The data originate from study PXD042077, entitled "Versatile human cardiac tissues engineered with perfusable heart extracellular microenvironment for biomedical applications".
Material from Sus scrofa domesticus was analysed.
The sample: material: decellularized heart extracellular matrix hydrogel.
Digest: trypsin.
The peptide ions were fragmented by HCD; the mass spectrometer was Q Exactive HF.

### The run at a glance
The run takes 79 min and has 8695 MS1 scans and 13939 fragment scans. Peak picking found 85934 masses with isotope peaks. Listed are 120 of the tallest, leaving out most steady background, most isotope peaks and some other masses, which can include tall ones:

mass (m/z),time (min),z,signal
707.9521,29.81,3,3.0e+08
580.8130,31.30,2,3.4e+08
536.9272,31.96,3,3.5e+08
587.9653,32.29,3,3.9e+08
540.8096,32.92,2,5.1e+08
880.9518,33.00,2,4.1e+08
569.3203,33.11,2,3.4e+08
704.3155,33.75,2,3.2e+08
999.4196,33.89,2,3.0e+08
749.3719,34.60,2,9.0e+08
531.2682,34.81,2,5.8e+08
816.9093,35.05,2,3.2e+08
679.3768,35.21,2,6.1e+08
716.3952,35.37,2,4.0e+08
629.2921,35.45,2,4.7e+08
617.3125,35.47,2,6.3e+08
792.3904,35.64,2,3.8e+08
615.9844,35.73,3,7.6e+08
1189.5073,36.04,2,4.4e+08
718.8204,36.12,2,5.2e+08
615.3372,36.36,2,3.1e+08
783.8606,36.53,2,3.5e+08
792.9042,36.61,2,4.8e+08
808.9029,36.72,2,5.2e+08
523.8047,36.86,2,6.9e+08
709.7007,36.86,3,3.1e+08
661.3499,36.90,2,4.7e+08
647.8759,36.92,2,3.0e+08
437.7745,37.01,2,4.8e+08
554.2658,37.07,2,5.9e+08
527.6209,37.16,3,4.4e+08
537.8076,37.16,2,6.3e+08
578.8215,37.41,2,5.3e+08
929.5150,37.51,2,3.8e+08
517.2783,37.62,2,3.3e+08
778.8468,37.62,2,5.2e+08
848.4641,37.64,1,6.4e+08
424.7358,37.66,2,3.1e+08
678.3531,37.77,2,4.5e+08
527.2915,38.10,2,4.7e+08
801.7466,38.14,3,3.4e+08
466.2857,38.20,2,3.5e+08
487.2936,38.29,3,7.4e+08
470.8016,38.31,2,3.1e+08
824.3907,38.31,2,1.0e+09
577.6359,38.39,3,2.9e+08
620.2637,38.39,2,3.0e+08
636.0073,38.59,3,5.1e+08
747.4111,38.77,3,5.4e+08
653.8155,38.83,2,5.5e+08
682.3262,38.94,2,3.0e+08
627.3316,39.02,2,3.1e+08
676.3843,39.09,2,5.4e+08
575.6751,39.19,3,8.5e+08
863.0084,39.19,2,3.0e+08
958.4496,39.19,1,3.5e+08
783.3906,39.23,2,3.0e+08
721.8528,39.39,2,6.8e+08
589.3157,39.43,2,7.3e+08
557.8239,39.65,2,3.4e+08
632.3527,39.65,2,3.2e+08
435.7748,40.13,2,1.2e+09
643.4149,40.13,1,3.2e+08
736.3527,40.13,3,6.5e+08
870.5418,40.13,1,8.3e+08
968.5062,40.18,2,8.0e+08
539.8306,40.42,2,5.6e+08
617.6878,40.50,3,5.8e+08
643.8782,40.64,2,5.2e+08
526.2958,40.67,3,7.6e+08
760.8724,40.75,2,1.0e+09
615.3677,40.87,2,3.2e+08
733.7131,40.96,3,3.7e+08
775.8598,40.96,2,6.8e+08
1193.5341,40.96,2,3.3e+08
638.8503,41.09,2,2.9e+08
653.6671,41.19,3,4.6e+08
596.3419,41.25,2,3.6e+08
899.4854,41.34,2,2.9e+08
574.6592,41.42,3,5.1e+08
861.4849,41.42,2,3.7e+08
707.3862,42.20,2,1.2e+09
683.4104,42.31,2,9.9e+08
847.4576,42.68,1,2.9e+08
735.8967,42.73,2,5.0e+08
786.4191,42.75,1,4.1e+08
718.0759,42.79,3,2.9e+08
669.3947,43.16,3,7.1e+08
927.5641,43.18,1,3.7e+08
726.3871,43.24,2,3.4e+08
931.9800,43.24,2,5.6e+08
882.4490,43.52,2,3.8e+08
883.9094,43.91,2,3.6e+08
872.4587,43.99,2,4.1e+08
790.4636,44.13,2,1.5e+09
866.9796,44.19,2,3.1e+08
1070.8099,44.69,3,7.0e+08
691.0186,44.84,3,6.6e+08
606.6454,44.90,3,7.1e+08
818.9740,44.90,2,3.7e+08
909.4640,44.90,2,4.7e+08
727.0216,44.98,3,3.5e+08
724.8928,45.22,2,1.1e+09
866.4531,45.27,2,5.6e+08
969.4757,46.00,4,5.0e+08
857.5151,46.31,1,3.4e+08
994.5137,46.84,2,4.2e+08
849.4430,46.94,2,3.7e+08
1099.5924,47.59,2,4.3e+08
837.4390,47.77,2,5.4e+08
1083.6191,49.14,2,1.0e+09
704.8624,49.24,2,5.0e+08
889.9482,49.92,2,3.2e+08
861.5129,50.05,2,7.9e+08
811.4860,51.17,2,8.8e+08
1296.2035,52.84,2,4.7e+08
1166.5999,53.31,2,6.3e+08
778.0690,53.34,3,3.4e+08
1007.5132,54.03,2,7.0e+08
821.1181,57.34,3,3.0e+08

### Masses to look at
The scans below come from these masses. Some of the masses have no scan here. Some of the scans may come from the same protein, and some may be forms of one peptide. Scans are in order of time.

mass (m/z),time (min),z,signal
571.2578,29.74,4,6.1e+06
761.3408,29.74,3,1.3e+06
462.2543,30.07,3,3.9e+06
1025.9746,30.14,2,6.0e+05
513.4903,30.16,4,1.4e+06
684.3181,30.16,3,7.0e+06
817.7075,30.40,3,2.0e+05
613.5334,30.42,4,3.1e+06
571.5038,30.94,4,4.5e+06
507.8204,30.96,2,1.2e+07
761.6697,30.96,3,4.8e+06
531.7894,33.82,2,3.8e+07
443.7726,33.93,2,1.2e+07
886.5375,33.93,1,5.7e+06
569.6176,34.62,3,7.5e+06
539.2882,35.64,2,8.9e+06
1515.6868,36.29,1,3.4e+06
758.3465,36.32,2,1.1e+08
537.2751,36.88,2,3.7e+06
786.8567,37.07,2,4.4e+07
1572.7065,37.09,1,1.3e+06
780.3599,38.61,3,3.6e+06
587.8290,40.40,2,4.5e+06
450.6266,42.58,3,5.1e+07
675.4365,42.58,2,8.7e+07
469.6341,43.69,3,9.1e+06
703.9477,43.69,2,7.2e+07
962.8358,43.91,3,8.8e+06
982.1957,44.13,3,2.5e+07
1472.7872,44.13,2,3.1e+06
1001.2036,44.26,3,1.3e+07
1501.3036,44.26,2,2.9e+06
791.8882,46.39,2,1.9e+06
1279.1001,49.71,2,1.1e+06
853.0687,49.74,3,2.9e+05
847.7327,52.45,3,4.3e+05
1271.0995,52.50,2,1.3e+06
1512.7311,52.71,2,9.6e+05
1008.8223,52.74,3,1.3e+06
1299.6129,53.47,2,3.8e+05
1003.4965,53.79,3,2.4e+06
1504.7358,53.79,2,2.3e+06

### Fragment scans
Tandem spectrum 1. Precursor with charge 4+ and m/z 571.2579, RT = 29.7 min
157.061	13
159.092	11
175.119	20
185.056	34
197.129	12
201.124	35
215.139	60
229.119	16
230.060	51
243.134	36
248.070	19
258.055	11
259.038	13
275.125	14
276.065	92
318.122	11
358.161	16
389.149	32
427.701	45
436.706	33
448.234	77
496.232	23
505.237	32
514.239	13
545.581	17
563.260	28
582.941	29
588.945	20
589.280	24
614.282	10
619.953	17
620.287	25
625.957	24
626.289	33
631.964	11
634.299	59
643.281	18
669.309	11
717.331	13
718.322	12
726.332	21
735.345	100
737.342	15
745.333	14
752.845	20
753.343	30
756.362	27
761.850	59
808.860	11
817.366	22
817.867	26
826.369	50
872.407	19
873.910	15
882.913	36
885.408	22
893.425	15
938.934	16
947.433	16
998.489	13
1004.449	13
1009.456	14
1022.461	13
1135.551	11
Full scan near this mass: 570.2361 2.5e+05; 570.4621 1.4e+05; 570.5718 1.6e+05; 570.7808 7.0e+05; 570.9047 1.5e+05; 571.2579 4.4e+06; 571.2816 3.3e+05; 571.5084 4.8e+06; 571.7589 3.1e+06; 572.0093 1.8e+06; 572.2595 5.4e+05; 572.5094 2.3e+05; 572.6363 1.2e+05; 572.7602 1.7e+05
Ranking:
1. C(+57.02)DLELEANGRDHHTADLC(+57.02)R (99%)
Protein: Protein-glutamine gamma-glutamyltransferase 2 (TGM2, A0A0B8RZZ6)
Assigned peaks:
175.119	y1
201.124	int. DL-CO
215.139	int. LE-CO
229.119	int. DL
243.134	int. LE
248.070	a2
258.055	b2-H2O
275.125	int. HH
276.065	b2
318.122	y2-NH3
358.161	int. DLE
389.149	b3
427.701	y7-H2O++
436.706	y7++
448.234	y3
496.232	y8-H2O++
505.237	y8++
563.260	y4
588.945	y15+++
589.280	y15+++ iso1
631.964	y16+++
634.299	y5
669.309	y11++
717.331	y6-H2O
718.322	y6-NH3
726.332	y12++
735.345	y6
752.845	y13-H2O++
753.343	y13-NH3++
761.850	y13++
817.366	y14-H2O++
817.867	y14-H2O++ iso1
826.369	y14++
872.407	y7
873.910	y15-H2O++
882.913	y15++
947.433	y16++
1009.456	y8

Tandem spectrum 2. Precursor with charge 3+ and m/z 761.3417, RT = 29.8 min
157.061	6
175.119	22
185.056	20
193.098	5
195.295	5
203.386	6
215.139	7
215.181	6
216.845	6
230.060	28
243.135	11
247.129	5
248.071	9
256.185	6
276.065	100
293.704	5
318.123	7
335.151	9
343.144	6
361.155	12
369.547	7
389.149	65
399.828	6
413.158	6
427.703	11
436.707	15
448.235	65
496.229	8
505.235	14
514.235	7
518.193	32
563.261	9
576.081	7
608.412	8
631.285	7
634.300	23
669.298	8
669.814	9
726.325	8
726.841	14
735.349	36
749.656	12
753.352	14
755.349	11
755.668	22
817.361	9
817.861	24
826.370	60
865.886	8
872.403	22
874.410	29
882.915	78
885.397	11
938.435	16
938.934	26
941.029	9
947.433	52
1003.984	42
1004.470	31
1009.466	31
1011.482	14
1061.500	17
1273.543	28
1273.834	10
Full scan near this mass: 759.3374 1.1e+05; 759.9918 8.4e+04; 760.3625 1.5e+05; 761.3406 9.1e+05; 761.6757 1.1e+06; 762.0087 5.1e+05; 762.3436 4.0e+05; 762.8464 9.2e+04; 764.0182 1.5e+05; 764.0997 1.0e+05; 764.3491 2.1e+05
The same neutral mass as scan 1, at another charge and at about the same time. Shared peaks include scan 1's y7, y7++, y8, y8++, y12++, y14++, y15++ and y16++.
Ranking:
1. C(+57.02)DLELEANGRDHHTADLC(+57.02)R (99%)
Protein: Protein-glutamine gamma-glutamyltransferase 2 (TGM2, A0A0B8RZZ6)
Assigned peaks:
175.119	y1
215.139	int. LE-CO
243.135	int. LE
248.071	a2
276.065	b2
318.123	y2-NH3
335.151	y2
361.155	a3
389.149	b3
427.703	y7-H2O++
436.707	y7++
448.235	y3
496.229	y8-H2O++
505.235	y8++
518.193	b4
563.261	y4
631.285	b5
634.300	y5
726.325	y12++
735.349	y6
755.349	precursor-H2O+++
755.668	precursor-NH3+++
817.361	y14-H2O++
817.861	y14-NH3++
826.370	y14++
872.403	y7
874.410	y15-NH3++
882.915	y15++
938.435	y16-H2O++
938.934	y16-NH3++
947.433	y16++
1003.984	y17++
1009.466	y8
1061.500	y18++
1273.543	b11

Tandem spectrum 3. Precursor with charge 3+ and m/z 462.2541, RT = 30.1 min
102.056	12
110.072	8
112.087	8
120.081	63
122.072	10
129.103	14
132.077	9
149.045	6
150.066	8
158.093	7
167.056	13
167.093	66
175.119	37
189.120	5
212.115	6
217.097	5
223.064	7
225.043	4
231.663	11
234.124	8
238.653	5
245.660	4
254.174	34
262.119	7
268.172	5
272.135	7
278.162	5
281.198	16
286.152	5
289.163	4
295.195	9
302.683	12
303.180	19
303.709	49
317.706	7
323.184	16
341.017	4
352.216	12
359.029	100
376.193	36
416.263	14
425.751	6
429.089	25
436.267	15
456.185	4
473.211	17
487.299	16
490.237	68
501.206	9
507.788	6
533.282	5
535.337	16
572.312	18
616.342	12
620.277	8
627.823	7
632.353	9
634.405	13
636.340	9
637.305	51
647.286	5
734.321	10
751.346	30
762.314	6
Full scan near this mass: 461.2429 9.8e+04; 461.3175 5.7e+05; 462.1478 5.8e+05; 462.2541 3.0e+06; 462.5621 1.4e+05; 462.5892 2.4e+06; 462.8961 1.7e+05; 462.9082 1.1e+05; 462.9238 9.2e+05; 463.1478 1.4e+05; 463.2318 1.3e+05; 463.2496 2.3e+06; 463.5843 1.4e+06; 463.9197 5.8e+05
Ranking:
1. (+57.02)-HKLVVNFNSNR (55%)
2. H(+57.02)KLVVNFNSNR (15%)
Protein: Protein-glutamine gamma-glutamyltransferase 2 (TGM2, A0A0B8RZZ6), if the peptide is right
Assigned peaks, taking the likeliest candidate:
110.072	immonium H
112.087	immonium R-NH3
120.081	immonium F
158.093	y1-NH3
167.093	a1
175.119	y1
234.124	int. NF-CO
262.119	int. NF
268.172	b4++
272.135	y2-NH3
289.163	y2
317.706	b5++
323.184	b2
376.193	y3
436.267	b3
473.211	y4-NH3
490.237	y4
535.337	b4
620.277	y5-NH3
634.405	b5
637.305	y5
734.321	y6-NH3
751.346	y6

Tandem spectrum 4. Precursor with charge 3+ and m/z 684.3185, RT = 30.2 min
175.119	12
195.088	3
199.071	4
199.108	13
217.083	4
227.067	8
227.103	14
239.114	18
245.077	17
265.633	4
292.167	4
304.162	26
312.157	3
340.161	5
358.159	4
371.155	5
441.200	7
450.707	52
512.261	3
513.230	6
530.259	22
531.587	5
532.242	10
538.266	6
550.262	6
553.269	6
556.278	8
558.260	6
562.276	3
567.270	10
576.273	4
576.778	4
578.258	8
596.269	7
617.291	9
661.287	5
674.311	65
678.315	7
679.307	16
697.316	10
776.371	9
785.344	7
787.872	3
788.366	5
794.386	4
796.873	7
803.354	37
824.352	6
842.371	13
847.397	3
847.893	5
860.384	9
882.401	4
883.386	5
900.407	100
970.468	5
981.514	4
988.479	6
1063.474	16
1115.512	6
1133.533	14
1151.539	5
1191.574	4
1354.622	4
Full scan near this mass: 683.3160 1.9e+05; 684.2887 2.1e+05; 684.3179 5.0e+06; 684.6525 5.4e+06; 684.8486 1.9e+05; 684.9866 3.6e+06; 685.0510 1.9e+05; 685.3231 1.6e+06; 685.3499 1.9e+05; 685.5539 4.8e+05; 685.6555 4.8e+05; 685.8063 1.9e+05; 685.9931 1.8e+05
Ranking:
1. EDITHTYKYPEGSPEER (99%)
Protein: Protein-glutamine gamma-glutamyltransferase 2 (TGM2, A0A0B8RZZ6)
Assigned peaks:
175.119	y1
199.108	int. PE-CO
217.083	a2
227.067	b2-H2O
227.103	int. PE
239.114	int. TH
245.077	b2
265.633	y4++
292.167	int. YK
304.162	y2
340.161	b6-H2O++
358.159	b3
371.155	int. PEGS
441.200	b4-H2O
450.707	y8++
513.230	y4-NH3
530.259	y4
532.242	y9++
556.278	int. TYKY
567.270	b9-H2O++
576.273	b9++
576.778	b9++ iso1
578.258	b5-H2O
596.269	b5
617.291	y5
674.311	y6
678.315	precursor-H2O+++
679.307	b6-H2O
697.316	b6
785.344	y7-H2O
787.872	y13-H2O++
788.366	y13-NH3++
796.873	y13++
803.354	y7
842.371	b7-H2O
847.397	y14++
847.893	y14++ iso1
860.384	b7
882.401	y8-H2O
883.386	y8-NH3
900.407	y8
970.468	b8-H2O
988.479	b8
1063.474	y9
1133.533	b9-H2O
1151.539	b9
1191.574	y10
1354.622	y11

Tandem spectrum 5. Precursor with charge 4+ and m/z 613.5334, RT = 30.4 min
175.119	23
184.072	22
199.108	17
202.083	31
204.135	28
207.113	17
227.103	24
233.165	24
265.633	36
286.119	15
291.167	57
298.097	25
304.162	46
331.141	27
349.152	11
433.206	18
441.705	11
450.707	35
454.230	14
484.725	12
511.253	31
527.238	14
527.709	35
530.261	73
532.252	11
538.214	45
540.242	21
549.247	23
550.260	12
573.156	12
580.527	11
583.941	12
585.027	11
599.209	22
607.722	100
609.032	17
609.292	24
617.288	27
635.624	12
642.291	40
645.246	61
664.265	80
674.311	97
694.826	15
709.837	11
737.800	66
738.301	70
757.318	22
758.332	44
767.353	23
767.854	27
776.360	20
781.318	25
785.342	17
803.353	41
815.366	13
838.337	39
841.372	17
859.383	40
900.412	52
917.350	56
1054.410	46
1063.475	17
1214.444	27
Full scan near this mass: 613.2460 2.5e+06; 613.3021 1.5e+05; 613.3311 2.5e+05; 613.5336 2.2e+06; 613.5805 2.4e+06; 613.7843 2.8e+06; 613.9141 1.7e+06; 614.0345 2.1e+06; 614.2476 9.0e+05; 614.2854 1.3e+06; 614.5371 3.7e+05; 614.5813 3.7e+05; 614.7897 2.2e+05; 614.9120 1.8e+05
Compared with scan 4, the neutral mass is about 400.17 Da heavier. The peaks in common include that scan's y4, y4++, y5, y6, y7, y8, y8++ and y9. Shifted by that mass, divided by the ion's charge: scan 4's b2 to 645.246 (b5 here), b3 to 758.332 (b6 here), b9++ to 776.360 (b12++ here).
Ranking:
1. DEREDITHTYKYPEGSPEER (99%)
Protein: Protein-glutamine gamma-glutamyltransferase 2 (TGM2, A0A0B8RZZ6)
Assigned peaks:
175.119	y1
199.108	int. PE-CO
227.103	int. PE
265.633	y4++
304.162	y2
433.206	y3
441.705	y8-H2O++
450.707	y8++
530.261	y4
540.242	b9-H2O++
549.247	b9++
550.260	b13+++
609.032	precursor-H2O++++
617.288	y5
645.246	b5
674.311	y6
694.826	b11++
758.332	b6
767.353	b12-H2O++
767.854	b12-NH3++
776.360	b12++
785.342	y7-H2O
803.353	y7
841.372	b7-H2O
859.383	b7
900.412	y8
1063.475	y9

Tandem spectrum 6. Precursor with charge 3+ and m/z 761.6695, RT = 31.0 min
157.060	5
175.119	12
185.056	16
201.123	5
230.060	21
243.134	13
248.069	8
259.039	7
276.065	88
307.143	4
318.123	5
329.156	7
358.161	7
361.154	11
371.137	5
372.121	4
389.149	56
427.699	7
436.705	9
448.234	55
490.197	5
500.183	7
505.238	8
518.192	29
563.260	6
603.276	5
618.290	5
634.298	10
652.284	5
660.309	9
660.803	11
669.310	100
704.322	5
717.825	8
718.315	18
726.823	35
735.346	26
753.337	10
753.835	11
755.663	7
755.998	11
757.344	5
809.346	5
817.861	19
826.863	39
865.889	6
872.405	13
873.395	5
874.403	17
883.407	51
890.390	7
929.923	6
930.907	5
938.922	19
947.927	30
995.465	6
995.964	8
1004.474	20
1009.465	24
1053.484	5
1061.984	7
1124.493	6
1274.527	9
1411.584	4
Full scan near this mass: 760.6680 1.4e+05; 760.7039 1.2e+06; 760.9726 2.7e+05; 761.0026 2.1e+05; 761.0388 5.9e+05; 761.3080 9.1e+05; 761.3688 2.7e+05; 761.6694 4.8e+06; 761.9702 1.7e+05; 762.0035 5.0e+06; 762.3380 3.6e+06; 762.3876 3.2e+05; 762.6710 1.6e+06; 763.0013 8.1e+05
Relative to scan 2, the neutral mass is about 0.98 Da heavier. The peaks in common include scan 2's y3, y4, y5, y6, y7, y7++, y8 and y8++. Shifted by that mass, divided by the ion's charge: that scan's b11 to 1274.527, y12++ to 726.823, y14++ to 826.863, y15++ to 883.407, y16++ to 947.927.
Ranking:
1. C(+57.02)DLELEAN(+0.98)GRDHHTADLC(+57.02)R (99%)
Protein: Protein-glutamine gamma-glutamyltransferase 2 (TGM2, A0A0B8RZZ6)
Assigned peaks:
175.119	y1
243.134	int. LE
248.069	a2
276.065	b2
318.123	y2-NH3
329.156	int. N(+0.98)GR
358.161	int. DLE
361.154	a3
371.137	b3-H2O
389.149	b3
427.699	y7-H2O++
436.705	y7++
448.234	y3
490.197	a4
500.183	b4-H2O
505.238	y8++
518.192	b4
563.260	y4
634.298	y5
660.309	y11-H2O++
660.803	y11-NH3++
669.310	y11++
717.825	y12-H2O++
718.315	y6-NH3
726.823	y12++
735.346	y6
753.337	y13-H2O++
753.835	y13-NH3++
755.663	precursor-H2O+++
755.998	precursor-NH3+++
817.861	y14-H2O++
826.863	y14++
872.405	y7
874.403	y15-H2O++
883.407	y15++
938.922	y16-H2O++
947.927	y16++
995.465	y17-H2O++
995.964	y17-NH3++
1004.474	y17++
1009.465	y8
1061.984	y18++
1124.493	y9
1274.527	b11
1411.584	b12

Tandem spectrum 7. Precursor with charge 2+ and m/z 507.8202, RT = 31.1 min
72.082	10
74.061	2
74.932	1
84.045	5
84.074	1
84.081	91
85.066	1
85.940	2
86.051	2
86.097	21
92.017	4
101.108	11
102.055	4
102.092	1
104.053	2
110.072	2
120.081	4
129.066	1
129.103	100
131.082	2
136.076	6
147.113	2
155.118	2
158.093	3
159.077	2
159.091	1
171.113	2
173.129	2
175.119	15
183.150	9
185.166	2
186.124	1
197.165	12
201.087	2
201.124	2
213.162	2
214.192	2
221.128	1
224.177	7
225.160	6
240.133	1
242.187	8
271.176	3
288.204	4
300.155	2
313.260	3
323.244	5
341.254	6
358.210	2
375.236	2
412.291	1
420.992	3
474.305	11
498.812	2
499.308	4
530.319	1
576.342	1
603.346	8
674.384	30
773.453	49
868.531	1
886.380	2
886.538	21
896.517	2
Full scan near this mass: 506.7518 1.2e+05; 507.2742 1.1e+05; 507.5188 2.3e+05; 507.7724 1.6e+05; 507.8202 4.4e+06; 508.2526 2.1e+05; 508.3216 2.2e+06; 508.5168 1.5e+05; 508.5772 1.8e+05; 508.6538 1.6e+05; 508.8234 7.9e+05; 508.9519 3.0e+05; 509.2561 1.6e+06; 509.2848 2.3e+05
Ranking:
1. KLVAEVSLR (99%)
Protein: Protein-glutamine gamma-glutamyltransferase 2 (TGM2, A0A0B8RZZ6)
Assigned peaks:
72.082	immonium V
84.045	immonium E-H2O
84.081	immonium K-NH3
86.097	immonium L/I
101.108	a1
102.055	immonium E
158.093	y1-NH3
171.113	int. VA
173.129	int. SL-CO
175.119	y1
185.166	int. LV-CO
201.087	int. AE
201.124	int. SL
213.162	int. LV
214.192	a2
224.177	b2-H2O
225.160	b2-NH3
242.187	b2
288.204	y2
300.155	int. VAE
313.260	a3
323.244	b3-H2O
341.254	b3
358.210	y3-NH3
375.236	y3
412.291	b4
474.305	y4
498.812	precursor-H2O++
499.308	precursor-NH3++
603.346	y5
674.384	y6
773.453	y7
868.531	y8-H2O
886.538	y8

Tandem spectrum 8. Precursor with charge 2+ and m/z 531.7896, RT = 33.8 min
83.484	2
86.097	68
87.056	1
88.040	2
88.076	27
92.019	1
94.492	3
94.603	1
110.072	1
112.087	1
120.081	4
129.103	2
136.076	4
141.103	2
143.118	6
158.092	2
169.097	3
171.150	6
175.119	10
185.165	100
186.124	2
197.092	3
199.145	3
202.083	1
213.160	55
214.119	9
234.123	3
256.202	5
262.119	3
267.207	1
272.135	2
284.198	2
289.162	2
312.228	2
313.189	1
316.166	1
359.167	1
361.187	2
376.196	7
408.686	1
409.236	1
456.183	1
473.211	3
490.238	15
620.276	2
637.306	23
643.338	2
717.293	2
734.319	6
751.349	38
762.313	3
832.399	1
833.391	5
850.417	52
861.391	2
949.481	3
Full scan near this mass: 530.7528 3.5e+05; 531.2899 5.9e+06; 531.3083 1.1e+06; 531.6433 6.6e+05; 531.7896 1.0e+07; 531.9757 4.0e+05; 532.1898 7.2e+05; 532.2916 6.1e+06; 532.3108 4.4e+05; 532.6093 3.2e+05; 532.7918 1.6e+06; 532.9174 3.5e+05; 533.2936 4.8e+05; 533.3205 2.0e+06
Ranking:
1. LVVNFNSNR (99%)
Protein: Protein-glutamine gamma-glutamyltransferase 2 (TGM2, A0A0B8RZZ6)
Assigned peaks:
86.097	immonium L/I
87.056	immonium N
112.087	immonium R-NH3
120.081	immonium F
158.092	y1-NH3
171.150	int. VV-CO
175.119	y1
185.165	a2
186.124	int. VN-CO
199.145	int. VV
202.083	int. NS
213.160	b2
214.119	int. VN
234.123	int. NF-CO
262.119	int. NF
272.135	y2-NH3
289.162	y2
312.228	b3
313.189	int. VVN
359.167	y3-NH3
361.187	int. VNF
376.196	y3
473.211	y4-NH3
490.238	y4
620.276	y5-NH3
637.306	y5
734.319	y6-NH3
751.349	y6
833.391	y7-NH3
850.417	y7
949.481	y8

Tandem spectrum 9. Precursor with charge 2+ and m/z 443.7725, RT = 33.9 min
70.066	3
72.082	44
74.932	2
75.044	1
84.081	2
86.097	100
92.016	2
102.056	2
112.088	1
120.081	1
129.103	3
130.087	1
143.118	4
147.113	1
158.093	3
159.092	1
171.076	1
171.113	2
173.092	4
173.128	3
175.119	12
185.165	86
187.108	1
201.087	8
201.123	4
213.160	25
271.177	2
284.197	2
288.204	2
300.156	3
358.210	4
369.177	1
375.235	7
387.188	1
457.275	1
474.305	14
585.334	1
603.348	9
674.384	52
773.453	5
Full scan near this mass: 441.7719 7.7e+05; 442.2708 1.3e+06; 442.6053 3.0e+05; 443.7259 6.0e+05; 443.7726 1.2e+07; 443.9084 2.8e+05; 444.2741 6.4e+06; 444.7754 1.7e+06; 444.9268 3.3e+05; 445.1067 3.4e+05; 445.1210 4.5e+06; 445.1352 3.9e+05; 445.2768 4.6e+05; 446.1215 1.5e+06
Relative to scan 7, the neutral mass is about 128.10 Da lighter. The peaks in common include scan 7's y1, y2, y3, y4, y5, y6 and y7. Shifted by that mass: that scan's b3 to 213.160 (b2 here), b4 to 284.197 (b3 here).
Ranking:
1. LVAEVSLR (99%)
Protein: Protein-glutamine gamma-glutamyltransferase 2 (TGM2, A0A0B8RZZ6)
Assigned peaks:
72.082	immonium V
86.097	immonium L/I
102.056	immonium E
112.088	immonium R-NH3
143.118	int. VA-CO
158.093	y1-NH3
171.113	int. VA
173.092	int. AE-CO
173.128	int. SL-CO
175.119	y1
185.165	a2
187.108	int. VS
201.087	int. AE
201.123	int. SL
213.160	b2
271.177	y2-NH3
284.197	b3
288.204	y2
300.156	int. VAE
358.210	y3-NH3
375.235	y3
387.188	int. AEVS
457.275	y4-NH3
474.305	y4
585.334	y5-H2O
603.348	y5
674.384	y6
773.453	y7

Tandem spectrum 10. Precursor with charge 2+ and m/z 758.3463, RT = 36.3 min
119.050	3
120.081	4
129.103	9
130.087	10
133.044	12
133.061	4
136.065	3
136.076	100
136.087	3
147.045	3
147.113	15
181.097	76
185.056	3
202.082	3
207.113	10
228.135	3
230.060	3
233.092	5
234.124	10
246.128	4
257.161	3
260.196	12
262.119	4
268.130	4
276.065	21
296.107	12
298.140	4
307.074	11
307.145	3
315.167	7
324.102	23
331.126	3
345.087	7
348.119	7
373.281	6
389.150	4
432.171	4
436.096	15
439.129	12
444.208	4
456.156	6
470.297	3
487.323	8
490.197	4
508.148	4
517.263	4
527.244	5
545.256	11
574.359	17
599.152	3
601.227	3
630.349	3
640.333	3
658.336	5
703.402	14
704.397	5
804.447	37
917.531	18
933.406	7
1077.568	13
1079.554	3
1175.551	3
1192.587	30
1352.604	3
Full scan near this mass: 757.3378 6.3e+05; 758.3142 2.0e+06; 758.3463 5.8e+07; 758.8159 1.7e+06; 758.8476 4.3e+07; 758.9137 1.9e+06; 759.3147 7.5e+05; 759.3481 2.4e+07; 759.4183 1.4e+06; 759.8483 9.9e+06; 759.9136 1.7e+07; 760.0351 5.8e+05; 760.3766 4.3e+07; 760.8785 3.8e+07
Ranking:
1. YC(+57.02)DC(+57.02)LTESNLIK (99%)
Protein: Protein-glutamine gamma-glutamyltransferase 2 (TGM2, A0A0B8RZZ6)
Assigned peaks:
129.103	y1-H2O
130.087	y1-NH3
133.044	immonium C(cam)
136.076	immonium Y
147.113	y1
202.082	int. SN
228.135	int. NL
260.196	y2
276.065	int. C(+57.02)D
296.107	a2
315.167	int. SNL
324.102	b2
331.126	int. ESN
373.281	y3
389.150	int. DC(+57.02)L
432.171	int. TESN
436.096	int. C(+57.02)DC(+57.02)
439.129	b3
444.208	int. ESNL
470.297	y4-NH3
487.323	y4
490.197	int. DC(+57.02)LT
574.359	y5
599.152	b4
703.402	y6
804.447	y7
917.531	y8
1077.568	y9
1175.551	y10-NH3
1192.587	y10
1352.604	y11

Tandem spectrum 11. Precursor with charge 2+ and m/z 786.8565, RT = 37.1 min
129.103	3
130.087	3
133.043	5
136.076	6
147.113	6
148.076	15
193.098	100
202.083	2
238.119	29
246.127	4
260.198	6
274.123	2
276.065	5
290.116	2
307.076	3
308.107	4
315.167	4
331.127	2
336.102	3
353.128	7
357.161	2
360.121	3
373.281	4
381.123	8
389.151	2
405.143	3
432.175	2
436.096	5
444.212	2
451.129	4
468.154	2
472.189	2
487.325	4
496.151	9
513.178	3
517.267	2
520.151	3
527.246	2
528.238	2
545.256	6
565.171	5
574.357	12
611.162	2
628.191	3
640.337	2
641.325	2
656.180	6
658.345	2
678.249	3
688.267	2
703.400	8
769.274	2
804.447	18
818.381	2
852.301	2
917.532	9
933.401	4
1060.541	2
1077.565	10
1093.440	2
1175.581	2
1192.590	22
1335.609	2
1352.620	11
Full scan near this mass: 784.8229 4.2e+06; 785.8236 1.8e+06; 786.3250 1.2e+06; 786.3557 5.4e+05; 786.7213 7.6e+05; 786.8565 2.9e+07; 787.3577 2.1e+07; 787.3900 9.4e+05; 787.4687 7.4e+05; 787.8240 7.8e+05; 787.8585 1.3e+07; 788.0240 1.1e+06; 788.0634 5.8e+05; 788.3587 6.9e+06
Compared with scan 10, the neutral mass is about 57.02 Da heavier. Shared peaks include scan 10's y4, y5, y6, y7, y8, y9, y10 and y11. Moved by the same mass: scan 10's b2 to 381.123, b3 to 496.151, b4 to 656.180.
Ranking:
1. (+57.02)-YC(+57.02)DC(+57.02)LTESNLIK (85%)
Protein: Protein-glutamine gamma-glutamyltransferase 2 (TGM2, A0A0B8RZZ6)
Assigned peaks:
129.103	y1-H2O
130.087	y1-NH3
133.043	immonium C(cam)
136.076	immonium Y
147.113	y1
193.098	a1
202.083	int. SN
246.127	int. C(+57.02)L-CO
260.198	y2
274.123	int. C(+57.02)L
276.065	int. C(+57.02)D
315.167	int. SNL
331.127	int. ESN
353.128	a2
373.281	y3
381.123	b2
389.151	int. DC(+57.02)L
432.175	int. TESN
436.096	int. C(+57.02)DC(+57.02)
444.212	int. ESNL
468.154	a3
487.325	y4
496.151	b3
574.357	y5
628.191	a4
656.180	b4
703.400	y6
769.274	b5
804.447	y7
852.301	b6-H2O
917.532	y8
1060.541	y9-NH3
1077.565	y9
1192.590	y10
1352.620	y11

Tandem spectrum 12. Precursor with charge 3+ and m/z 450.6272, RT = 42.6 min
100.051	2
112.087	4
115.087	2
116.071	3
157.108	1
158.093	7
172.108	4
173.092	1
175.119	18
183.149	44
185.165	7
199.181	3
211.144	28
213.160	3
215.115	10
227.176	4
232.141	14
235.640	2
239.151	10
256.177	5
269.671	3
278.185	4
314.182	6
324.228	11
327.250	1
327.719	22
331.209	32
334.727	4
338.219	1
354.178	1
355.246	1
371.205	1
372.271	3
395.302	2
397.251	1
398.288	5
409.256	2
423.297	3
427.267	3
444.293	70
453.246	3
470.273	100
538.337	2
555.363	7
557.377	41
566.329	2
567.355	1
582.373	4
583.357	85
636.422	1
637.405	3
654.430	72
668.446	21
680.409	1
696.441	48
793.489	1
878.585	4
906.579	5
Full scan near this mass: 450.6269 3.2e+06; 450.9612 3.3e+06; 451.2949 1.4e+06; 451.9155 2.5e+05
Ranking:
1. VRVDLLPLLVGR (99%)
Protein: Protein-glutamine gamma-glutamyltransferase 2 (TGM2, A0A0B8RZZ6)
Assigned peaks:
112.087	immonium R-NH3
157.108	y1-H2O
158.093	y1-NH3
175.119	y1
183.149	int. LP-CO
185.165	int. LV-CO
199.181	int. LL-CO
211.144	int. LP
213.160	int. LV
215.115	y2-NH3
227.176	int. LL
232.141	y2
235.640	b4++
239.151	b2-NH3
256.177	b2
314.182	y3-NH3
324.228	int. LLP
327.250	a3
327.719	y6++
331.209	y3
338.219	b3-NH3
355.246	b3
371.205	int. RVD
397.251	b7++
423.297	int. PLLV
427.267	y4-NH3
444.293	y4
453.246	b4-NH3
470.273	b4
555.363	a5
557.377	y5
566.329	b5-NH3
583.357	b5
637.405	y6-NH3
654.430	y6
668.446	a6
696.441	b6
793.489	b7
878.585	a8
906.579	b8

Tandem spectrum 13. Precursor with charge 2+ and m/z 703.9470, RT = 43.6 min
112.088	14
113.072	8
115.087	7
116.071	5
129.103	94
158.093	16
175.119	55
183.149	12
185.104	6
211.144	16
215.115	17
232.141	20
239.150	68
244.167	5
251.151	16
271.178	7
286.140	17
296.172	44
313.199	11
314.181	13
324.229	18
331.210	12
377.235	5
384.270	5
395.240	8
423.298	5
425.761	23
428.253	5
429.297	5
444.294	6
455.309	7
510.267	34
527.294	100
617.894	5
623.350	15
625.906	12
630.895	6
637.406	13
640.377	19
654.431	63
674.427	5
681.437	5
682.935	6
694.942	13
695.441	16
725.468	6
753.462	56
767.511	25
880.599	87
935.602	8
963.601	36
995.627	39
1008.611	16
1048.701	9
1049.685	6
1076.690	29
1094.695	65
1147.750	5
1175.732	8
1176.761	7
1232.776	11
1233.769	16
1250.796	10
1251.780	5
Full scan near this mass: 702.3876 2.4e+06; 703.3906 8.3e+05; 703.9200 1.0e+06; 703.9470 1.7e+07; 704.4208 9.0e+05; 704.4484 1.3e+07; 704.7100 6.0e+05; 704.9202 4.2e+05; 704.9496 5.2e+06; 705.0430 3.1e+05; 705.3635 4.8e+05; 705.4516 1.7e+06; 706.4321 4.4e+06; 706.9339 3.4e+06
Relative to scan 12, this peptide measures about 57.02 Da heavier. Recurring here: scan 12's y1, y2, y3, y4 and y6. Moved by the same mass, divided by the ion's charge: that scan's b2 to 313.199, b4 to 527.294, b5 to 640.377, b6 to 753.462, b7++ to 425.761.
Ranking:
1. (+57.02)-VRVDLLPLLVGR (90%)
Protein: Protein-glutamine gamma-glutamyltransferase 2 (TGM2, A0A0B8RZZ6)
Assigned peaks:
112.088	immonium R-NH3
129.103	a1
158.093	y1-NH3
175.119	y1
183.149	int. LP-CO
211.144	int. LP
215.115	y2-NH3
232.141	y2
296.172	b2-NH3
313.199	b2
314.181	y3-NH3
324.229	int. LLP
331.210	y3
377.235	b6++
384.270	a3
395.240	b3-NH3
423.298	int. PLLV
425.761	b7++
444.294	y4
510.267	b4-NH3
527.294	b4
623.350	b5-NH3
625.906	y11++
637.406	y6-NH3
640.377	b5
654.431	y6
694.942	precursor-H2O++
695.441	precursor-H2O++ iso1
725.468	a6
753.462	b6
767.511	y7
880.599	y8
935.602	a8
963.601	b8
995.627	y9
1076.690	b9
1094.695	y10
1232.776	b11
1233.769	y11-NH3
1250.796	y11

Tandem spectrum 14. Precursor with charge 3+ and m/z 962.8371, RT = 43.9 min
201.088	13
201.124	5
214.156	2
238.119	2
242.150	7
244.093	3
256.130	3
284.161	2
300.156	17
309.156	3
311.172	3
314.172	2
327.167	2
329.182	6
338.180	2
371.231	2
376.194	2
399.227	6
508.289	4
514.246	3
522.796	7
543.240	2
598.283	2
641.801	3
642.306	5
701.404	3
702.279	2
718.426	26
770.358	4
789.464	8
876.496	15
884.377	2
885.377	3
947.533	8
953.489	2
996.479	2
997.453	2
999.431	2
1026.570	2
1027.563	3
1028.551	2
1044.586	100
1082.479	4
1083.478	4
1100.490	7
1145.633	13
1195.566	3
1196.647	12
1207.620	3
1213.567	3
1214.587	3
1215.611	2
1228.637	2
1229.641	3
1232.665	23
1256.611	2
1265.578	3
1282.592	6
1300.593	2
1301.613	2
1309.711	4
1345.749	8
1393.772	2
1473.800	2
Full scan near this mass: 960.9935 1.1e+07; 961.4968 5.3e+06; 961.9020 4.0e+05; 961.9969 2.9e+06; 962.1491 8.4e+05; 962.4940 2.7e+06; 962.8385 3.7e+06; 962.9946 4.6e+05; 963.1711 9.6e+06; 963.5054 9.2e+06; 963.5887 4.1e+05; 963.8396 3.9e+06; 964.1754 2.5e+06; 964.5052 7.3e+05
Ranking:
1. AEVVDQQDNTLSLQLSTPASAPIGLYR (99%)
Protein: Protein-glutamine gamma-glutamyltransferase 2 (TGM2, A0A0B8RZZ6)
Assigned peaks:
201.088	b2
201.124	int. LS
214.156	int. LQ-CO
238.119	int. PAS-H2O
242.150	int. LQ
244.093	int. DQ
256.130	int. PAS
300.156	b3
311.172	int. NTL-H2O
314.172	int. VVD
327.167	int. PASA
329.182	int. NTL
338.180	y2
371.231	a4
399.227	b4
508.289	y4
514.246	b5
522.796	y10++
642.306	b6
701.404	y6-NH3
718.426	y6
789.464	y7
876.496	y8
947.533	y9
999.431	b9
1026.570	y10-H2O
1027.563	y10-NH3
1044.586	y10
1082.479	b10-H2O
1083.478	b10-H2O iso1
1100.490	b10
1145.633	y11
1195.566	b11-H2O
1213.567	b11
1232.665	y12
1282.592	b12-H2O
1300.593	b12
1345.749	y13
1473.800	y14

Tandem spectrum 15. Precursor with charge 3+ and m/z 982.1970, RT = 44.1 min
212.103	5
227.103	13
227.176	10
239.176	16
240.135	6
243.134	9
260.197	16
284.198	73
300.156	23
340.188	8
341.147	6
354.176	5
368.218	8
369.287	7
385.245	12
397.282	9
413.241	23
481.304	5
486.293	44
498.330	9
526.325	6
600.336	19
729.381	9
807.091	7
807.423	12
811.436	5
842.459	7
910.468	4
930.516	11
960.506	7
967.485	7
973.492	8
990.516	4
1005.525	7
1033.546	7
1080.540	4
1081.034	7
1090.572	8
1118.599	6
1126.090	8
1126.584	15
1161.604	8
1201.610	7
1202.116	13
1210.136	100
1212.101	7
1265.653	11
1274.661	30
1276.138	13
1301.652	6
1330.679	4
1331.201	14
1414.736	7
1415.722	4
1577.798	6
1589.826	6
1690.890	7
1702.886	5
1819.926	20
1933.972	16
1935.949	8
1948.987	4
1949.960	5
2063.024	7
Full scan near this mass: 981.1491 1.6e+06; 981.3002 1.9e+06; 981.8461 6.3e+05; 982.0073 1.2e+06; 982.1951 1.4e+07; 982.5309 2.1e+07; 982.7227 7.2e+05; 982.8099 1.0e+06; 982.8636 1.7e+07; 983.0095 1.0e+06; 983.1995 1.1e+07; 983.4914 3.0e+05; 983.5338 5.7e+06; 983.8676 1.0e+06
Ranking:
1. GLLIEPAANSYLLAERDIYLENPEIK (99%)
Protein: Protein-glutamine gamma-glutamyltransferase 2 (TGM2, A0A0B8RZZ6)
Assigned peaks:
212.103	int. NP
227.103	int. EP
227.176	int. LL
240.135	int. PAA
243.134	int. IE
260.197	y2
284.198	b3
340.188	int. IEP
341.147	int. ENP
354.176	int. PAAN
369.287	a4
397.282	b4
486.293	y4
498.330	a5
526.325	b5
600.336	y5
729.381	y6
842.459	y7
1005.525	y8
1033.546	y17++
1090.572	y18++
1118.599	y9
1126.090	y19++
1126.584	y19++ iso1
1161.604	y20++
1201.610	y21-NH3++
1202.116	y21-NH3++ iso1
1210.136	y21++
1265.653	y22-H2O++
1274.661	y22++
1331.201	y23++
1589.826	y13
1702.886	y14

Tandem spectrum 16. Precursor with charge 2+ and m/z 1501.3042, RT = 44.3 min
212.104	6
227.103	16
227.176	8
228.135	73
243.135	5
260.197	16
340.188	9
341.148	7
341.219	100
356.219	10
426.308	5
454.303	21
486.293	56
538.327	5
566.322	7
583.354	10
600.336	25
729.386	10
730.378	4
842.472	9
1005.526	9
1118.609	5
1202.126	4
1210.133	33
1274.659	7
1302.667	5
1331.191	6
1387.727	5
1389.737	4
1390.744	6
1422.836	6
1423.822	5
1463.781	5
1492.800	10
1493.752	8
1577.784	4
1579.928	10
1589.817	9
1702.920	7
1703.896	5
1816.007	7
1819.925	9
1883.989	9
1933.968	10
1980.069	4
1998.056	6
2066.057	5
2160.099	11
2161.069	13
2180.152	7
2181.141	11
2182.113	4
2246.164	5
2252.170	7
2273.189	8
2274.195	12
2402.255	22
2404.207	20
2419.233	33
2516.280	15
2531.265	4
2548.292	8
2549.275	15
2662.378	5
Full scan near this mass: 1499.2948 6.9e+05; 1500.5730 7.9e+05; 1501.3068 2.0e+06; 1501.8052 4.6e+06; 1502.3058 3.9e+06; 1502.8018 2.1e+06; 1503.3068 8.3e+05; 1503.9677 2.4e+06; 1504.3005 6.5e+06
Compared with scan 15, the neutral mass is about 57.02 Da heavier. Recurring here: scan 15's y7, y8, y9, y13, y14, y21++, y22++ and y23++. Shifted by that mass: scan 15's b3 to 341.219, b4 to 454.303, b5 to 583.354.
Ranking:
1. (+57.02)-GLLIEPAANSYLLAERDIYLENPEIK (75%)
Protein: Protein-glutamine gamma-glutamyltransferase 2 (TGM2, A0A0B8RZZ6), if the peptide is right
Assigned peaks:
212.104	int. NP
227.103	int. EP
227.176	int. LL
228.135	b2
243.135	int. IE
260.197	y2
340.188	int. IEP
341.148	int. ENP
341.219	b3
356.219	int. LIE
426.308	a4
454.303	b4
486.293	y4
583.354	b5
600.336	y5
729.386	y6
842.472	y7
1005.526	y8
1118.609	y9
1210.133	y21++
1274.659	y22++
1331.191	y23++
1387.727	y24++
1389.737	y11
1390.744	y11 iso1
1492.800	precursor-NH3++
1589.817	y13
1702.920	y14
1816.007	y15
1883.989	b17
1980.069	b18-NH3
2066.057	y17
2160.099	b19
2180.152	y18
2181.141	y18 iso1
2273.189	b20
2274.195	b20 iso1
2402.255	b21
2419.233	y21
2516.280	b22
2531.265	y22-NH3
2548.292	y22
2549.275	y22 iso1

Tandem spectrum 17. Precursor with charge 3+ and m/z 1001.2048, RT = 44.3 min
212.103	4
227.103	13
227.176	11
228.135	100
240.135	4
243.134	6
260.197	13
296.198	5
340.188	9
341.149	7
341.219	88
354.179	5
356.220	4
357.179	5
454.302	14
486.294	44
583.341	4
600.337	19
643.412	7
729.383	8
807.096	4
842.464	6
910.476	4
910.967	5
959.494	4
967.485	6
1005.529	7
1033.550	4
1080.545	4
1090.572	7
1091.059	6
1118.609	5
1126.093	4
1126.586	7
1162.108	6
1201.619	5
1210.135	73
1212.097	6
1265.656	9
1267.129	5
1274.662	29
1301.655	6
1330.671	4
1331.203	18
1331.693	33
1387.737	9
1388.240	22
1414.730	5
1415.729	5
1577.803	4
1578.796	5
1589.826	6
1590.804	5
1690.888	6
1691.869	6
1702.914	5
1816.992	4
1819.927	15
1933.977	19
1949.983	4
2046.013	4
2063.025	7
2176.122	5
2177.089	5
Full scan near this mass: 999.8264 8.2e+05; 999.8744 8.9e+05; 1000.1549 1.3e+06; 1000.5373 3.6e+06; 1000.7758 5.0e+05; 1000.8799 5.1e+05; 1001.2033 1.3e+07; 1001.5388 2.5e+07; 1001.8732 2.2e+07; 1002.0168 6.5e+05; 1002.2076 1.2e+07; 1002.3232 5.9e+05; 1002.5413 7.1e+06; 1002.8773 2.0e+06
Against scan 15, this peptide measures about 57.02 Da heavier. Recurring here: scan 15's y13, y14, y17++, y18++, y19++, y21++, y22++ and y23++. Moved by the same mass: that scan's b3 to 341.219, b4 to 454.302, b5 to 583.341.
Ranking:
1. (+57.02)-GLLIEPAANSYLLAERDIYLENPEIK (70%)
Protein: Protein-glutamine gamma-glutamyltransferase 2 (TGM2, A0A0B8RZZ6), if the peptide is right
Assigned peaks:
212.103	int. NP
227.103	int. EP
227.176	int. LL
228.135	b2
240.135	int. PAA
243.134	int. IE
260.197	y2
340.188	int. IEP
341.149	int. ENP
341.219	b3
354.179	int. PAAN
356.220	int. LIE
357.179	int. LEN
454.302	b4
486.294	y4
583.341	b5
600.337	y5
729.383	y6
842.464	y7
1005.529	y8
1033.550	y17++
1090.572	y18++
1118.609	y9
1126.093	y19++
1126.586	y19++ iso1
1210.135	y21++
1265.656	y22-H2O++
1274.662	y22++
1331.203	y23++
1387.737	y24++
1388.240	y24++ iso1
1589.826	y13
1702.914	y14

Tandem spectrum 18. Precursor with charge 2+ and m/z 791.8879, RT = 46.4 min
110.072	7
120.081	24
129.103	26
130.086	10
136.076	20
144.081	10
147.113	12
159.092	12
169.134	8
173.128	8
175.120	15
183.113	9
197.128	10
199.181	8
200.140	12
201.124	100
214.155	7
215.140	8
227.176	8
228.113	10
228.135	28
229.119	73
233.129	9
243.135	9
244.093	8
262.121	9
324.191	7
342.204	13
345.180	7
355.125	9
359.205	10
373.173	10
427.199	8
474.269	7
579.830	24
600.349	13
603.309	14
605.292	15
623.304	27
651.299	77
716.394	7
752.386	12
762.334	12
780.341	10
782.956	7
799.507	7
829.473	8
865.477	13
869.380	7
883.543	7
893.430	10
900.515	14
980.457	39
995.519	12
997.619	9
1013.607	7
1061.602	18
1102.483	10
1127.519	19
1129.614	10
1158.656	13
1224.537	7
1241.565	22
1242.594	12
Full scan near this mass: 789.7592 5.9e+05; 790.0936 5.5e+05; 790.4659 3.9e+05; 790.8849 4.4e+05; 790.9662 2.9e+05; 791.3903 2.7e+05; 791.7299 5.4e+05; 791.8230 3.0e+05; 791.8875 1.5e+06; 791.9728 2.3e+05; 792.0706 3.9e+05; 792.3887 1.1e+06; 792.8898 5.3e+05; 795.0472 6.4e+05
Ranking:
1. DLLNFSLEPYS(+27.99)EK (85%)
Protein: Protein-glutamine gamma-glutamyltransferase 2 (TGM2, A0A0B8RZZ6)
Assigned peaks:
120.081	immonium F
129.103	y1-H2O
130.086	y1-NH3
136.076	immonium Y
147.113	y1
199.181	int. LL-CO
200.140	int. LN-CO
201.124	a2
215.140	int. LE-CO
227.176	int. LL
228.135	int. LN
229.119	b2
243.135	int. LE
262.121	int. NF
324.191	b3-H2O
342.204	b3
373.173	y3-H2O
603.309	b5
651.299	y5
762.334	y6-H2O
780.341	y6
893.430	y7
980.457	y8
1127.519	y9
1224.537	y10-NH3
1241.565	y10

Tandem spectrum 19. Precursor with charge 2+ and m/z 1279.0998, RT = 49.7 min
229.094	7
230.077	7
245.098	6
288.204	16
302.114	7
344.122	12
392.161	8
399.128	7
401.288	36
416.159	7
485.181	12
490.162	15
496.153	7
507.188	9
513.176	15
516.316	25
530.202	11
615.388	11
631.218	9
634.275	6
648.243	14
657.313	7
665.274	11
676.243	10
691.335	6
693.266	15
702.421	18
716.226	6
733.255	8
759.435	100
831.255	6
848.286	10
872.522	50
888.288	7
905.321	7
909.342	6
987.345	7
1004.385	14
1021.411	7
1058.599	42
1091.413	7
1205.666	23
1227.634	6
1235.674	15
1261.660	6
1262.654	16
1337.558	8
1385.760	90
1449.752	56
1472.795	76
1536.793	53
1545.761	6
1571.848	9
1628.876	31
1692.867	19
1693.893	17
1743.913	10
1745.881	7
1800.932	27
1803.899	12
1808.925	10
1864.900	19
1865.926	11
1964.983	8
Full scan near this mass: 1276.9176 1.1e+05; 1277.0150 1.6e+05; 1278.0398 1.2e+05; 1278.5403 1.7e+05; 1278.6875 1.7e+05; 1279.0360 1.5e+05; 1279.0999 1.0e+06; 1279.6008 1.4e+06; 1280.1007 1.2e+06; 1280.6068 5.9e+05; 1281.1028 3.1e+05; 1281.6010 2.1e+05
Ranking:
1. WDNNYGDGVSPM(+15.99)FWIGSVDILR (99%)
Protein: Protein-glutamine gamma-glutamyltransferase 2 (TGM2, A0A0B8RZZ6)
Assigned peaks:
229.094	int. NN
230.077	int. DN
245.098	int. PM(+15.99)
288.204	y2
302.114	b2
344.122	int. DNN
392.161	int. PM(+15.99)F
399.128	b3-NH3
401.288	y3
416.159	b3
507.188	int. DNNY
513.176	b4-NH3
516.316	y4
530.202	b4
615.388	y5
665.274	a5
676.243	b5-NH3
693.266	b5
702.421	y6
733.255	b6-NH3
759.435	y7
848.286	b7-NH3
872.522	y8
905.321	b8-NH3
1004.385	b9-NH3
1021.411	b9
1058.599	y9
1091.413	b10-NH3
1205.666	y10
1385.760	y12-CH4SO
1449.752	y12
1472.795	y13-CH4SO
1536.793	y13
1628.876	y15-CH4SO
1692.867	y15
1743.913	y16-CH4SO
1800.932	y17-CH4SO
1864.900	y17

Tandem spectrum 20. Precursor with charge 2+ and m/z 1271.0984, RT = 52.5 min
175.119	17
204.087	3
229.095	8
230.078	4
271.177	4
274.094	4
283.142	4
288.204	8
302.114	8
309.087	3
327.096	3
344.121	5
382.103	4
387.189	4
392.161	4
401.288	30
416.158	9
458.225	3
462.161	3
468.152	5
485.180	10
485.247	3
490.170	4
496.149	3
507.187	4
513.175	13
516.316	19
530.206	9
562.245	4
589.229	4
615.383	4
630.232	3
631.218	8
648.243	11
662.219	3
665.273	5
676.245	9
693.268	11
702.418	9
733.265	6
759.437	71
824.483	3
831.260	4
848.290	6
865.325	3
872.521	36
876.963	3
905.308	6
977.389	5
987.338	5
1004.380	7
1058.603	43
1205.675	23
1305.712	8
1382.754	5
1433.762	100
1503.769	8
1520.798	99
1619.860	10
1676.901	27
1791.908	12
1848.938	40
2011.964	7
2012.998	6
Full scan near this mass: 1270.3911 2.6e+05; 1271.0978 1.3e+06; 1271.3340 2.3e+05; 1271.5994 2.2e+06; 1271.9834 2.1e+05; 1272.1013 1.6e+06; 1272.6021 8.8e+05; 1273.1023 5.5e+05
Against scan 19, the neutral mass is about 16.00 Da lighter. Recurring here: scan 19's y3, y4, y5, y6, y7, y8, y9 and y10. Moved by the same mass: that scan's y12 to 1433.762, y13 to 1520.798.
Ranking:
1. WDNNYGDGVSPMFWIGSVDILR (99%)
Protein: Protein-glutamine gamma-glutamyltransferase 2 (TGM2, A0A0B8RZZ6)
Assigned peaks:
175.119	y1
229.095	int. NN
230.078	int. DN
271.177	y2-NH3
288.204	y2
302.114	b2
344.121	int. DNN
392.161	int. NNY
401.288	y3
416.158	b3
507.187	int. DNNY
513.175	b4-NH3
516.316	y4
530.206	b4
615.383	y5
665.273	a5
676.245	b5-NH3
693.268	b5
702.418	y6
733.265	b6-NH3
759.437	y7
848.290	b7-NH3
865.325	b7
872.521	y8
905.308	b8-NH3
1004.380	b9-NH3
1058.603	y9
1205.675	y10
1433.762	y12
1503.769	y13-NH3
1520.798	y13
1619.860	y14
1676.901	y15
1791.908	y16
1848.938	y17

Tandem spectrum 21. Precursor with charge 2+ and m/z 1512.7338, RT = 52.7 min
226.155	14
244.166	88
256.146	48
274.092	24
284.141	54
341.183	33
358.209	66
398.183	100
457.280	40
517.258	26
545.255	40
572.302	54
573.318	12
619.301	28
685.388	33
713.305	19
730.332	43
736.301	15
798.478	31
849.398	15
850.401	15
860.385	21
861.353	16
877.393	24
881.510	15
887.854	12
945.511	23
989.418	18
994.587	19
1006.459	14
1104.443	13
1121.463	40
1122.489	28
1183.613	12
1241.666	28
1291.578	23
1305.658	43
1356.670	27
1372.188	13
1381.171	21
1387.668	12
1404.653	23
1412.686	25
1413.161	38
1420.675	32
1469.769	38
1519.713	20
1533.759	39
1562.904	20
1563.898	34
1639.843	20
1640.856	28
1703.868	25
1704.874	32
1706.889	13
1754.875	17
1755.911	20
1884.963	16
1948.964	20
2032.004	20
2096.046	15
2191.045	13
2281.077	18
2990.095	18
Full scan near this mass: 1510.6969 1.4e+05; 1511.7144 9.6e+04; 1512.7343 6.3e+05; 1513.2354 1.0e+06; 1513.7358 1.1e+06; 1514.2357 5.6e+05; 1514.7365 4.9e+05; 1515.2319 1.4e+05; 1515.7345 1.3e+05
Ranking:
1. SIPWNFGQFEDGILDSC(+57.02)LM(+15.99)LLDVNPK (90%)
Protein: Protein-glutamine gamma-glutamyltransferase 2 (TGM2, A0A0B8RZZ6)
Assigned peaks:
226.155	y2-H2O
244.166	y2
341.183	y3-NH3
358.209	y3
398.183	int. PWN
457.280	y4
545.255	int. PWNF
572.302	y5
685.388	y6
730.332	int. PWNFGQ
798.478	y7
881.510	y8-CH4SO
945.511	y8
1241.666	y11-CH4SO
1305.658	y11
1412.686	y24++
1420.675	y12
1469.769	y13-CH4SO
1533.759	y13
1703.868	y15
1704.874	y15 iso1

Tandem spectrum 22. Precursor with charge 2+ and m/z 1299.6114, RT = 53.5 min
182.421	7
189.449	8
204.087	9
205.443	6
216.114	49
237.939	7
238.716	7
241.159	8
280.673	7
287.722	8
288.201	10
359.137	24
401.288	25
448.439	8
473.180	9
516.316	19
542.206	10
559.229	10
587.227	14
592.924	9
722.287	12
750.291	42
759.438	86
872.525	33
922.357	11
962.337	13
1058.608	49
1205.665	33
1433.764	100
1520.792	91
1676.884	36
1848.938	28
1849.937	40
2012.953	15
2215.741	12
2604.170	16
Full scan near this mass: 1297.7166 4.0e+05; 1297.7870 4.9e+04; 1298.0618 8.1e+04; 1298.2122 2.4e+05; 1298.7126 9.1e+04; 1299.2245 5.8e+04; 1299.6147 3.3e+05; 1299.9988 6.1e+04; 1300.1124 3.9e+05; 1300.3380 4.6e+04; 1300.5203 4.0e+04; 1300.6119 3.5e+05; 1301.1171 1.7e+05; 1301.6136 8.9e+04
Relative to scan 20, the neutral mass is about 57.03 Da heavier. Shared peaks include that scan's y7, y8, y9, y10, y12, y13, y15 and y17. Shifted by that mass: that scan's b2 to 359.137, b3 to 473.180, b4 to 587.227, b5 to 750.291.
Ranking:
1. (+57.02)-WDNNYGDGVSPMFWIGSVDILR (75%)
Protein: Protein-glutamine gamma-glutamyltransferase 2 (TGM2, A0A0B8RZZ6), if the peptide is right
Assigned peaks:
216.114	a1
288.201	y2
359.137	b2
401.288	y3
473.180	b3
516.316	y4
559.229	a4
587.227	b4
722.287	a5
750.291	b5
759.438	y7
872.525	y8
962.337	b8-NH3
1058.608	y9
1205.665	y10
1433.764	y12
1520.792	y13
1676.884	y15
1848.938	y17
1849.937	y17 iso1

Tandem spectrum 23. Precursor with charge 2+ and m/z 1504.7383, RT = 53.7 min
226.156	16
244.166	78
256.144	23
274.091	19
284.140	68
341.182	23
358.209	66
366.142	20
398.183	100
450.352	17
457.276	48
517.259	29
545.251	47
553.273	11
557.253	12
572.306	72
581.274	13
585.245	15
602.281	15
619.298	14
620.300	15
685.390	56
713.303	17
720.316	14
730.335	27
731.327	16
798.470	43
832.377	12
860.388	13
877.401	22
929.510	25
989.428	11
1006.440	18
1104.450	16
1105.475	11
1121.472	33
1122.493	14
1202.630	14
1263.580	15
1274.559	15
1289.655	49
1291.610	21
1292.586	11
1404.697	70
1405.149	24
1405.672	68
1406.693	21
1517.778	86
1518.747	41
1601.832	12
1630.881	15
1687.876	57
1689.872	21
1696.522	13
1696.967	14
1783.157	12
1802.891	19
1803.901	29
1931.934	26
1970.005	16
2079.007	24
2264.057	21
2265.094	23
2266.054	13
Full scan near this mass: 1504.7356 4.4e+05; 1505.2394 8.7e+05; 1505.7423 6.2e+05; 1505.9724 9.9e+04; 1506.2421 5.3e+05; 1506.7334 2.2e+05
Against scan 21, the neutral mass is about 15.99 Da lighter. Recurring here: that scan's y2, y3, y4, y5, y6 and y7. Shifted by that mass: that scan's y8 to 929.510, y11 to 1289.655, y12 to 1404.697, y13 to 1517.778, y15 to 1687.876.
Ranking:
1. SIPWNFGQFEDGILDSC(+57.02)LMLLDVNPK (99%)
Protein: Protein-glutamine gamma-glutamyltransferase 2 (TGM2, A0A0B8RZZ6)
Assigned peaks:
226.156	y2-H2O
244.166	y2
256.144	int. PW-CO
284.140	int. PW
341.182	y3-NH3
358.209	y3
398.183	int. PWN
457.276	y4
545.251	int. PWNF
572.306	y5
581.274	b5-NH3
685.390	y6
730.335	int. PWNFGQ
798.470	y7
929.510	y8
1202.630	y10
1289.655	y11
1404.697	y12
1517.778	y13
1630.881	y14
1687.876	y15
1802.891	y16
1803.901	y16 iso1
1931.934	y17
2079.007	y18
2264.057	y20

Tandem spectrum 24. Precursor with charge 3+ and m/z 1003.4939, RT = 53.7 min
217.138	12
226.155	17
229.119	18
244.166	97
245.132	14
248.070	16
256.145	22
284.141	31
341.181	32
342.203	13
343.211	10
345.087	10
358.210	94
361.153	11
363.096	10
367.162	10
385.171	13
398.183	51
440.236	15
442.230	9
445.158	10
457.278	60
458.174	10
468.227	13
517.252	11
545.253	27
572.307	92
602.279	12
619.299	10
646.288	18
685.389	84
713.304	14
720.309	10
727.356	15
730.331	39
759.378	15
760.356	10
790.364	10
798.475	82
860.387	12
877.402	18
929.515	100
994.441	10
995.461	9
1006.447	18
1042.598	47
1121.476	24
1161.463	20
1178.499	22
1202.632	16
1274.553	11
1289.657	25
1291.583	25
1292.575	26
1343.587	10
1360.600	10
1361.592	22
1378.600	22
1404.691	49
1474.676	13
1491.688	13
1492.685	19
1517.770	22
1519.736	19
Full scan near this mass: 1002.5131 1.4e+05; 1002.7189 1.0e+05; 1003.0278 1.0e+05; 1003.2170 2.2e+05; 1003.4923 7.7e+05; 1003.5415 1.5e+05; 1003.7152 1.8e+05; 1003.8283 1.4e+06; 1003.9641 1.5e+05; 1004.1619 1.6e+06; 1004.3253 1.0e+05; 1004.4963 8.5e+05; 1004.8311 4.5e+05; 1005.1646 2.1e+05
The same neutral mass as scan 23, at another charge and at about the same time. Recurring here: that scan's y5, y6, y7, y8, y10, y11, y12 and y13.
Ranking:
1. SIPWNFGQFEDGILDSC(+57.02)LMLLDVNPK (99%)
Protein: Protein-glutamine gamma-glutamyltransferase 2 (TGM2, A0A0B8RZZ6)
Assigned peaks:
217.138	int. LM-CO
226.155	y2-H2O
229.119	int. LD
244.166	y2
245.132	int. LM
248.070	int. SC(+57.02)
256.145	int. PW-CO
284.141	int. PW
341.181	y3-NH3
342.203	int. ILD
345.087	int. DSC(+57.02)-H2O
358.210	y3
361.153	int. SC(+57.02)L
363.096	int. DSC(+57.02)
398.183	int. PWN
442.230	int. LDVN
457.278	y4
545.253	int. PWNF
572.307	y5
685.389	y6
727.356	b6-H2O
730.331	int. PWNFGQ
798.475	y7
929.515	y8
1042.598	y9
1202.632	y10
1289.657	y11
1360.600	b12-H2O
1361.592	b12-NH3
1378.600	b12
1404.691	y12
1474.676	b13-NH3
1491.688	b13
1492.685	b13 iso1
1517.770	y13

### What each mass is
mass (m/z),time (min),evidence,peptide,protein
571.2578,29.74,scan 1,C(+57.02)DLELEANGRDHHTADLC(+57.02)R,TGM2
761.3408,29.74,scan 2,C(+57.02)DLELEANGRDHHTADLC(+57.02)R,TGM2
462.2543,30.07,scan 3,(+57.02)-HKLVVNFNSNR (uncertain),"TGM2, if the peptide is right"
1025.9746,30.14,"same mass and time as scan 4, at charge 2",EDITHTYKYPEGSPEER,TGM2
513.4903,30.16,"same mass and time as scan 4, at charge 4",EDITHTYKYPEGSPEER,TGM2
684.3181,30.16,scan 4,EDITHTYKYPEGSPEER,TGM2
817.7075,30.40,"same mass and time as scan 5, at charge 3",DEREDITHTYKYPEGSPEER,TGM2
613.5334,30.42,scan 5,DEREDITHTYKYPEGSPEER,TGM2
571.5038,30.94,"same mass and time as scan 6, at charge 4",C(+57.02)DLELEAN(+0.98)GRDHHTADLC(+57.02)R,TGM2
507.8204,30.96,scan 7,KLVAEVSLR,TGM2
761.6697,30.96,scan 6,C(+57.02)DLELEAN(+0.98)GRDHHTADLC(+57.02)R,TGM2
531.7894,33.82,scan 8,LVVNFNSNR,TGM2
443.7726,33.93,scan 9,LVAEVSLR,TGM2
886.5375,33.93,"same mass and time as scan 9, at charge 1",LVAEVSLR,TGM2
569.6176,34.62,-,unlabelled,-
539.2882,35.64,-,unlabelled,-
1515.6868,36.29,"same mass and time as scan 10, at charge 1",YC(+57.02)DC(+57.02)LTESNLIK,TGM2
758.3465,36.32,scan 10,YC(+57.02)DC(+57.02)LTESNLIK,TGM2
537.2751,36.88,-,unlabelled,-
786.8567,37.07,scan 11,(+57.02)-YC(+57.02)DC(+57.02)LTESNLIK,TGM2
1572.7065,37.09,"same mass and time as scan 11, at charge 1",(+57.02)-YC(+57.02)DC(+57.02)LTESNLIK,TGM2
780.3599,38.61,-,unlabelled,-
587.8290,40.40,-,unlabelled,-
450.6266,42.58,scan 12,VRVDLLPLLVGR,TGM2
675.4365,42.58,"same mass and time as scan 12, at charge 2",VRVDLLPLLVGR,TGM2
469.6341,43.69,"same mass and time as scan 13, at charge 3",(+57.02)-VRVDLLPLLVGR,TGM2
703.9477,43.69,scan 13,(+57.02)-VRVDLLPLLVGR,TGM2
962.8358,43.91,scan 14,AEVVDQQDNTLSLQLSTPASAPIGLYR,TGM2
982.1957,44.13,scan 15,GLLIEPAANSYLLAERDIYLENPEIK,TGM2
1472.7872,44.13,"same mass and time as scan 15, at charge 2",GLLIEPAANSYLLAERDIYLENPEIK,TGM2
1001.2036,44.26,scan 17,(+57.02)-GLLIEPAANSYLLAERDIYLENPEIK (uncertain),"TGM2, if the peptide is right"
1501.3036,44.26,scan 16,(+57.02)-GLLIEPAANSYLLAERDIYLENPEIK (uncertain),"TGM2, if the peptide is right"
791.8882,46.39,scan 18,DLLNFSLEPYS(+27.99)EK,TGM2
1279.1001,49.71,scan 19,WDNNYGDGVSPM(+15.99)FWIGSVDILR,TGM2
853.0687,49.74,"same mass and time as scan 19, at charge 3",WDNNYGDGVSPM(+15.99)FWIGSVDILR,TGM2
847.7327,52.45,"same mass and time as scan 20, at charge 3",WDNNYGDGVSPMFWIGSVDILR,TGM2
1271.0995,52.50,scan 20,WDNNYGDGVSPMFWIGSVDILR,TGM2
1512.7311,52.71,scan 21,SIPWNFGQFEDGILDSC(+57.02)LM(+15.99)LLDVNPK,TGM2
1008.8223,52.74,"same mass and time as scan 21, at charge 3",SIPWNFGQFEDGILDSC(+57.02)LM(+15.99)LLDVNPK,TGM2
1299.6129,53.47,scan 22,(+57.02)-WDNNYGDGVSPMFWIGSVDILR (uncertain),"TGM2, if the peptide is right"
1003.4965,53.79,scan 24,SIPWNFGQFEDGILDSC(+57.02)LMLLDVNPK,TGM2
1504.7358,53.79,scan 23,SIPWNFGQFEDGILDSC(+57.02)LMLLDVNPK,TGM2

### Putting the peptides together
- Scans 1, 2, 4, 5, 6, 7, 8, 9, 10, 11, 12, 13, 14, 15, 18, 19, 20, 21, 23 and 24: 13 peptides of Protein-glutamine gamma-glutamyltransferase 2 (TGM2, A0A0B8RZZ6). These scans cover residues 10-28, 90-116, 177-202, 241-262, 434-453, 528-540, 551-562, 565-590, 602-610, 650-661 and 664-672 of its 687 residues. Scans 3, 16, 17 and 22 may belong here too.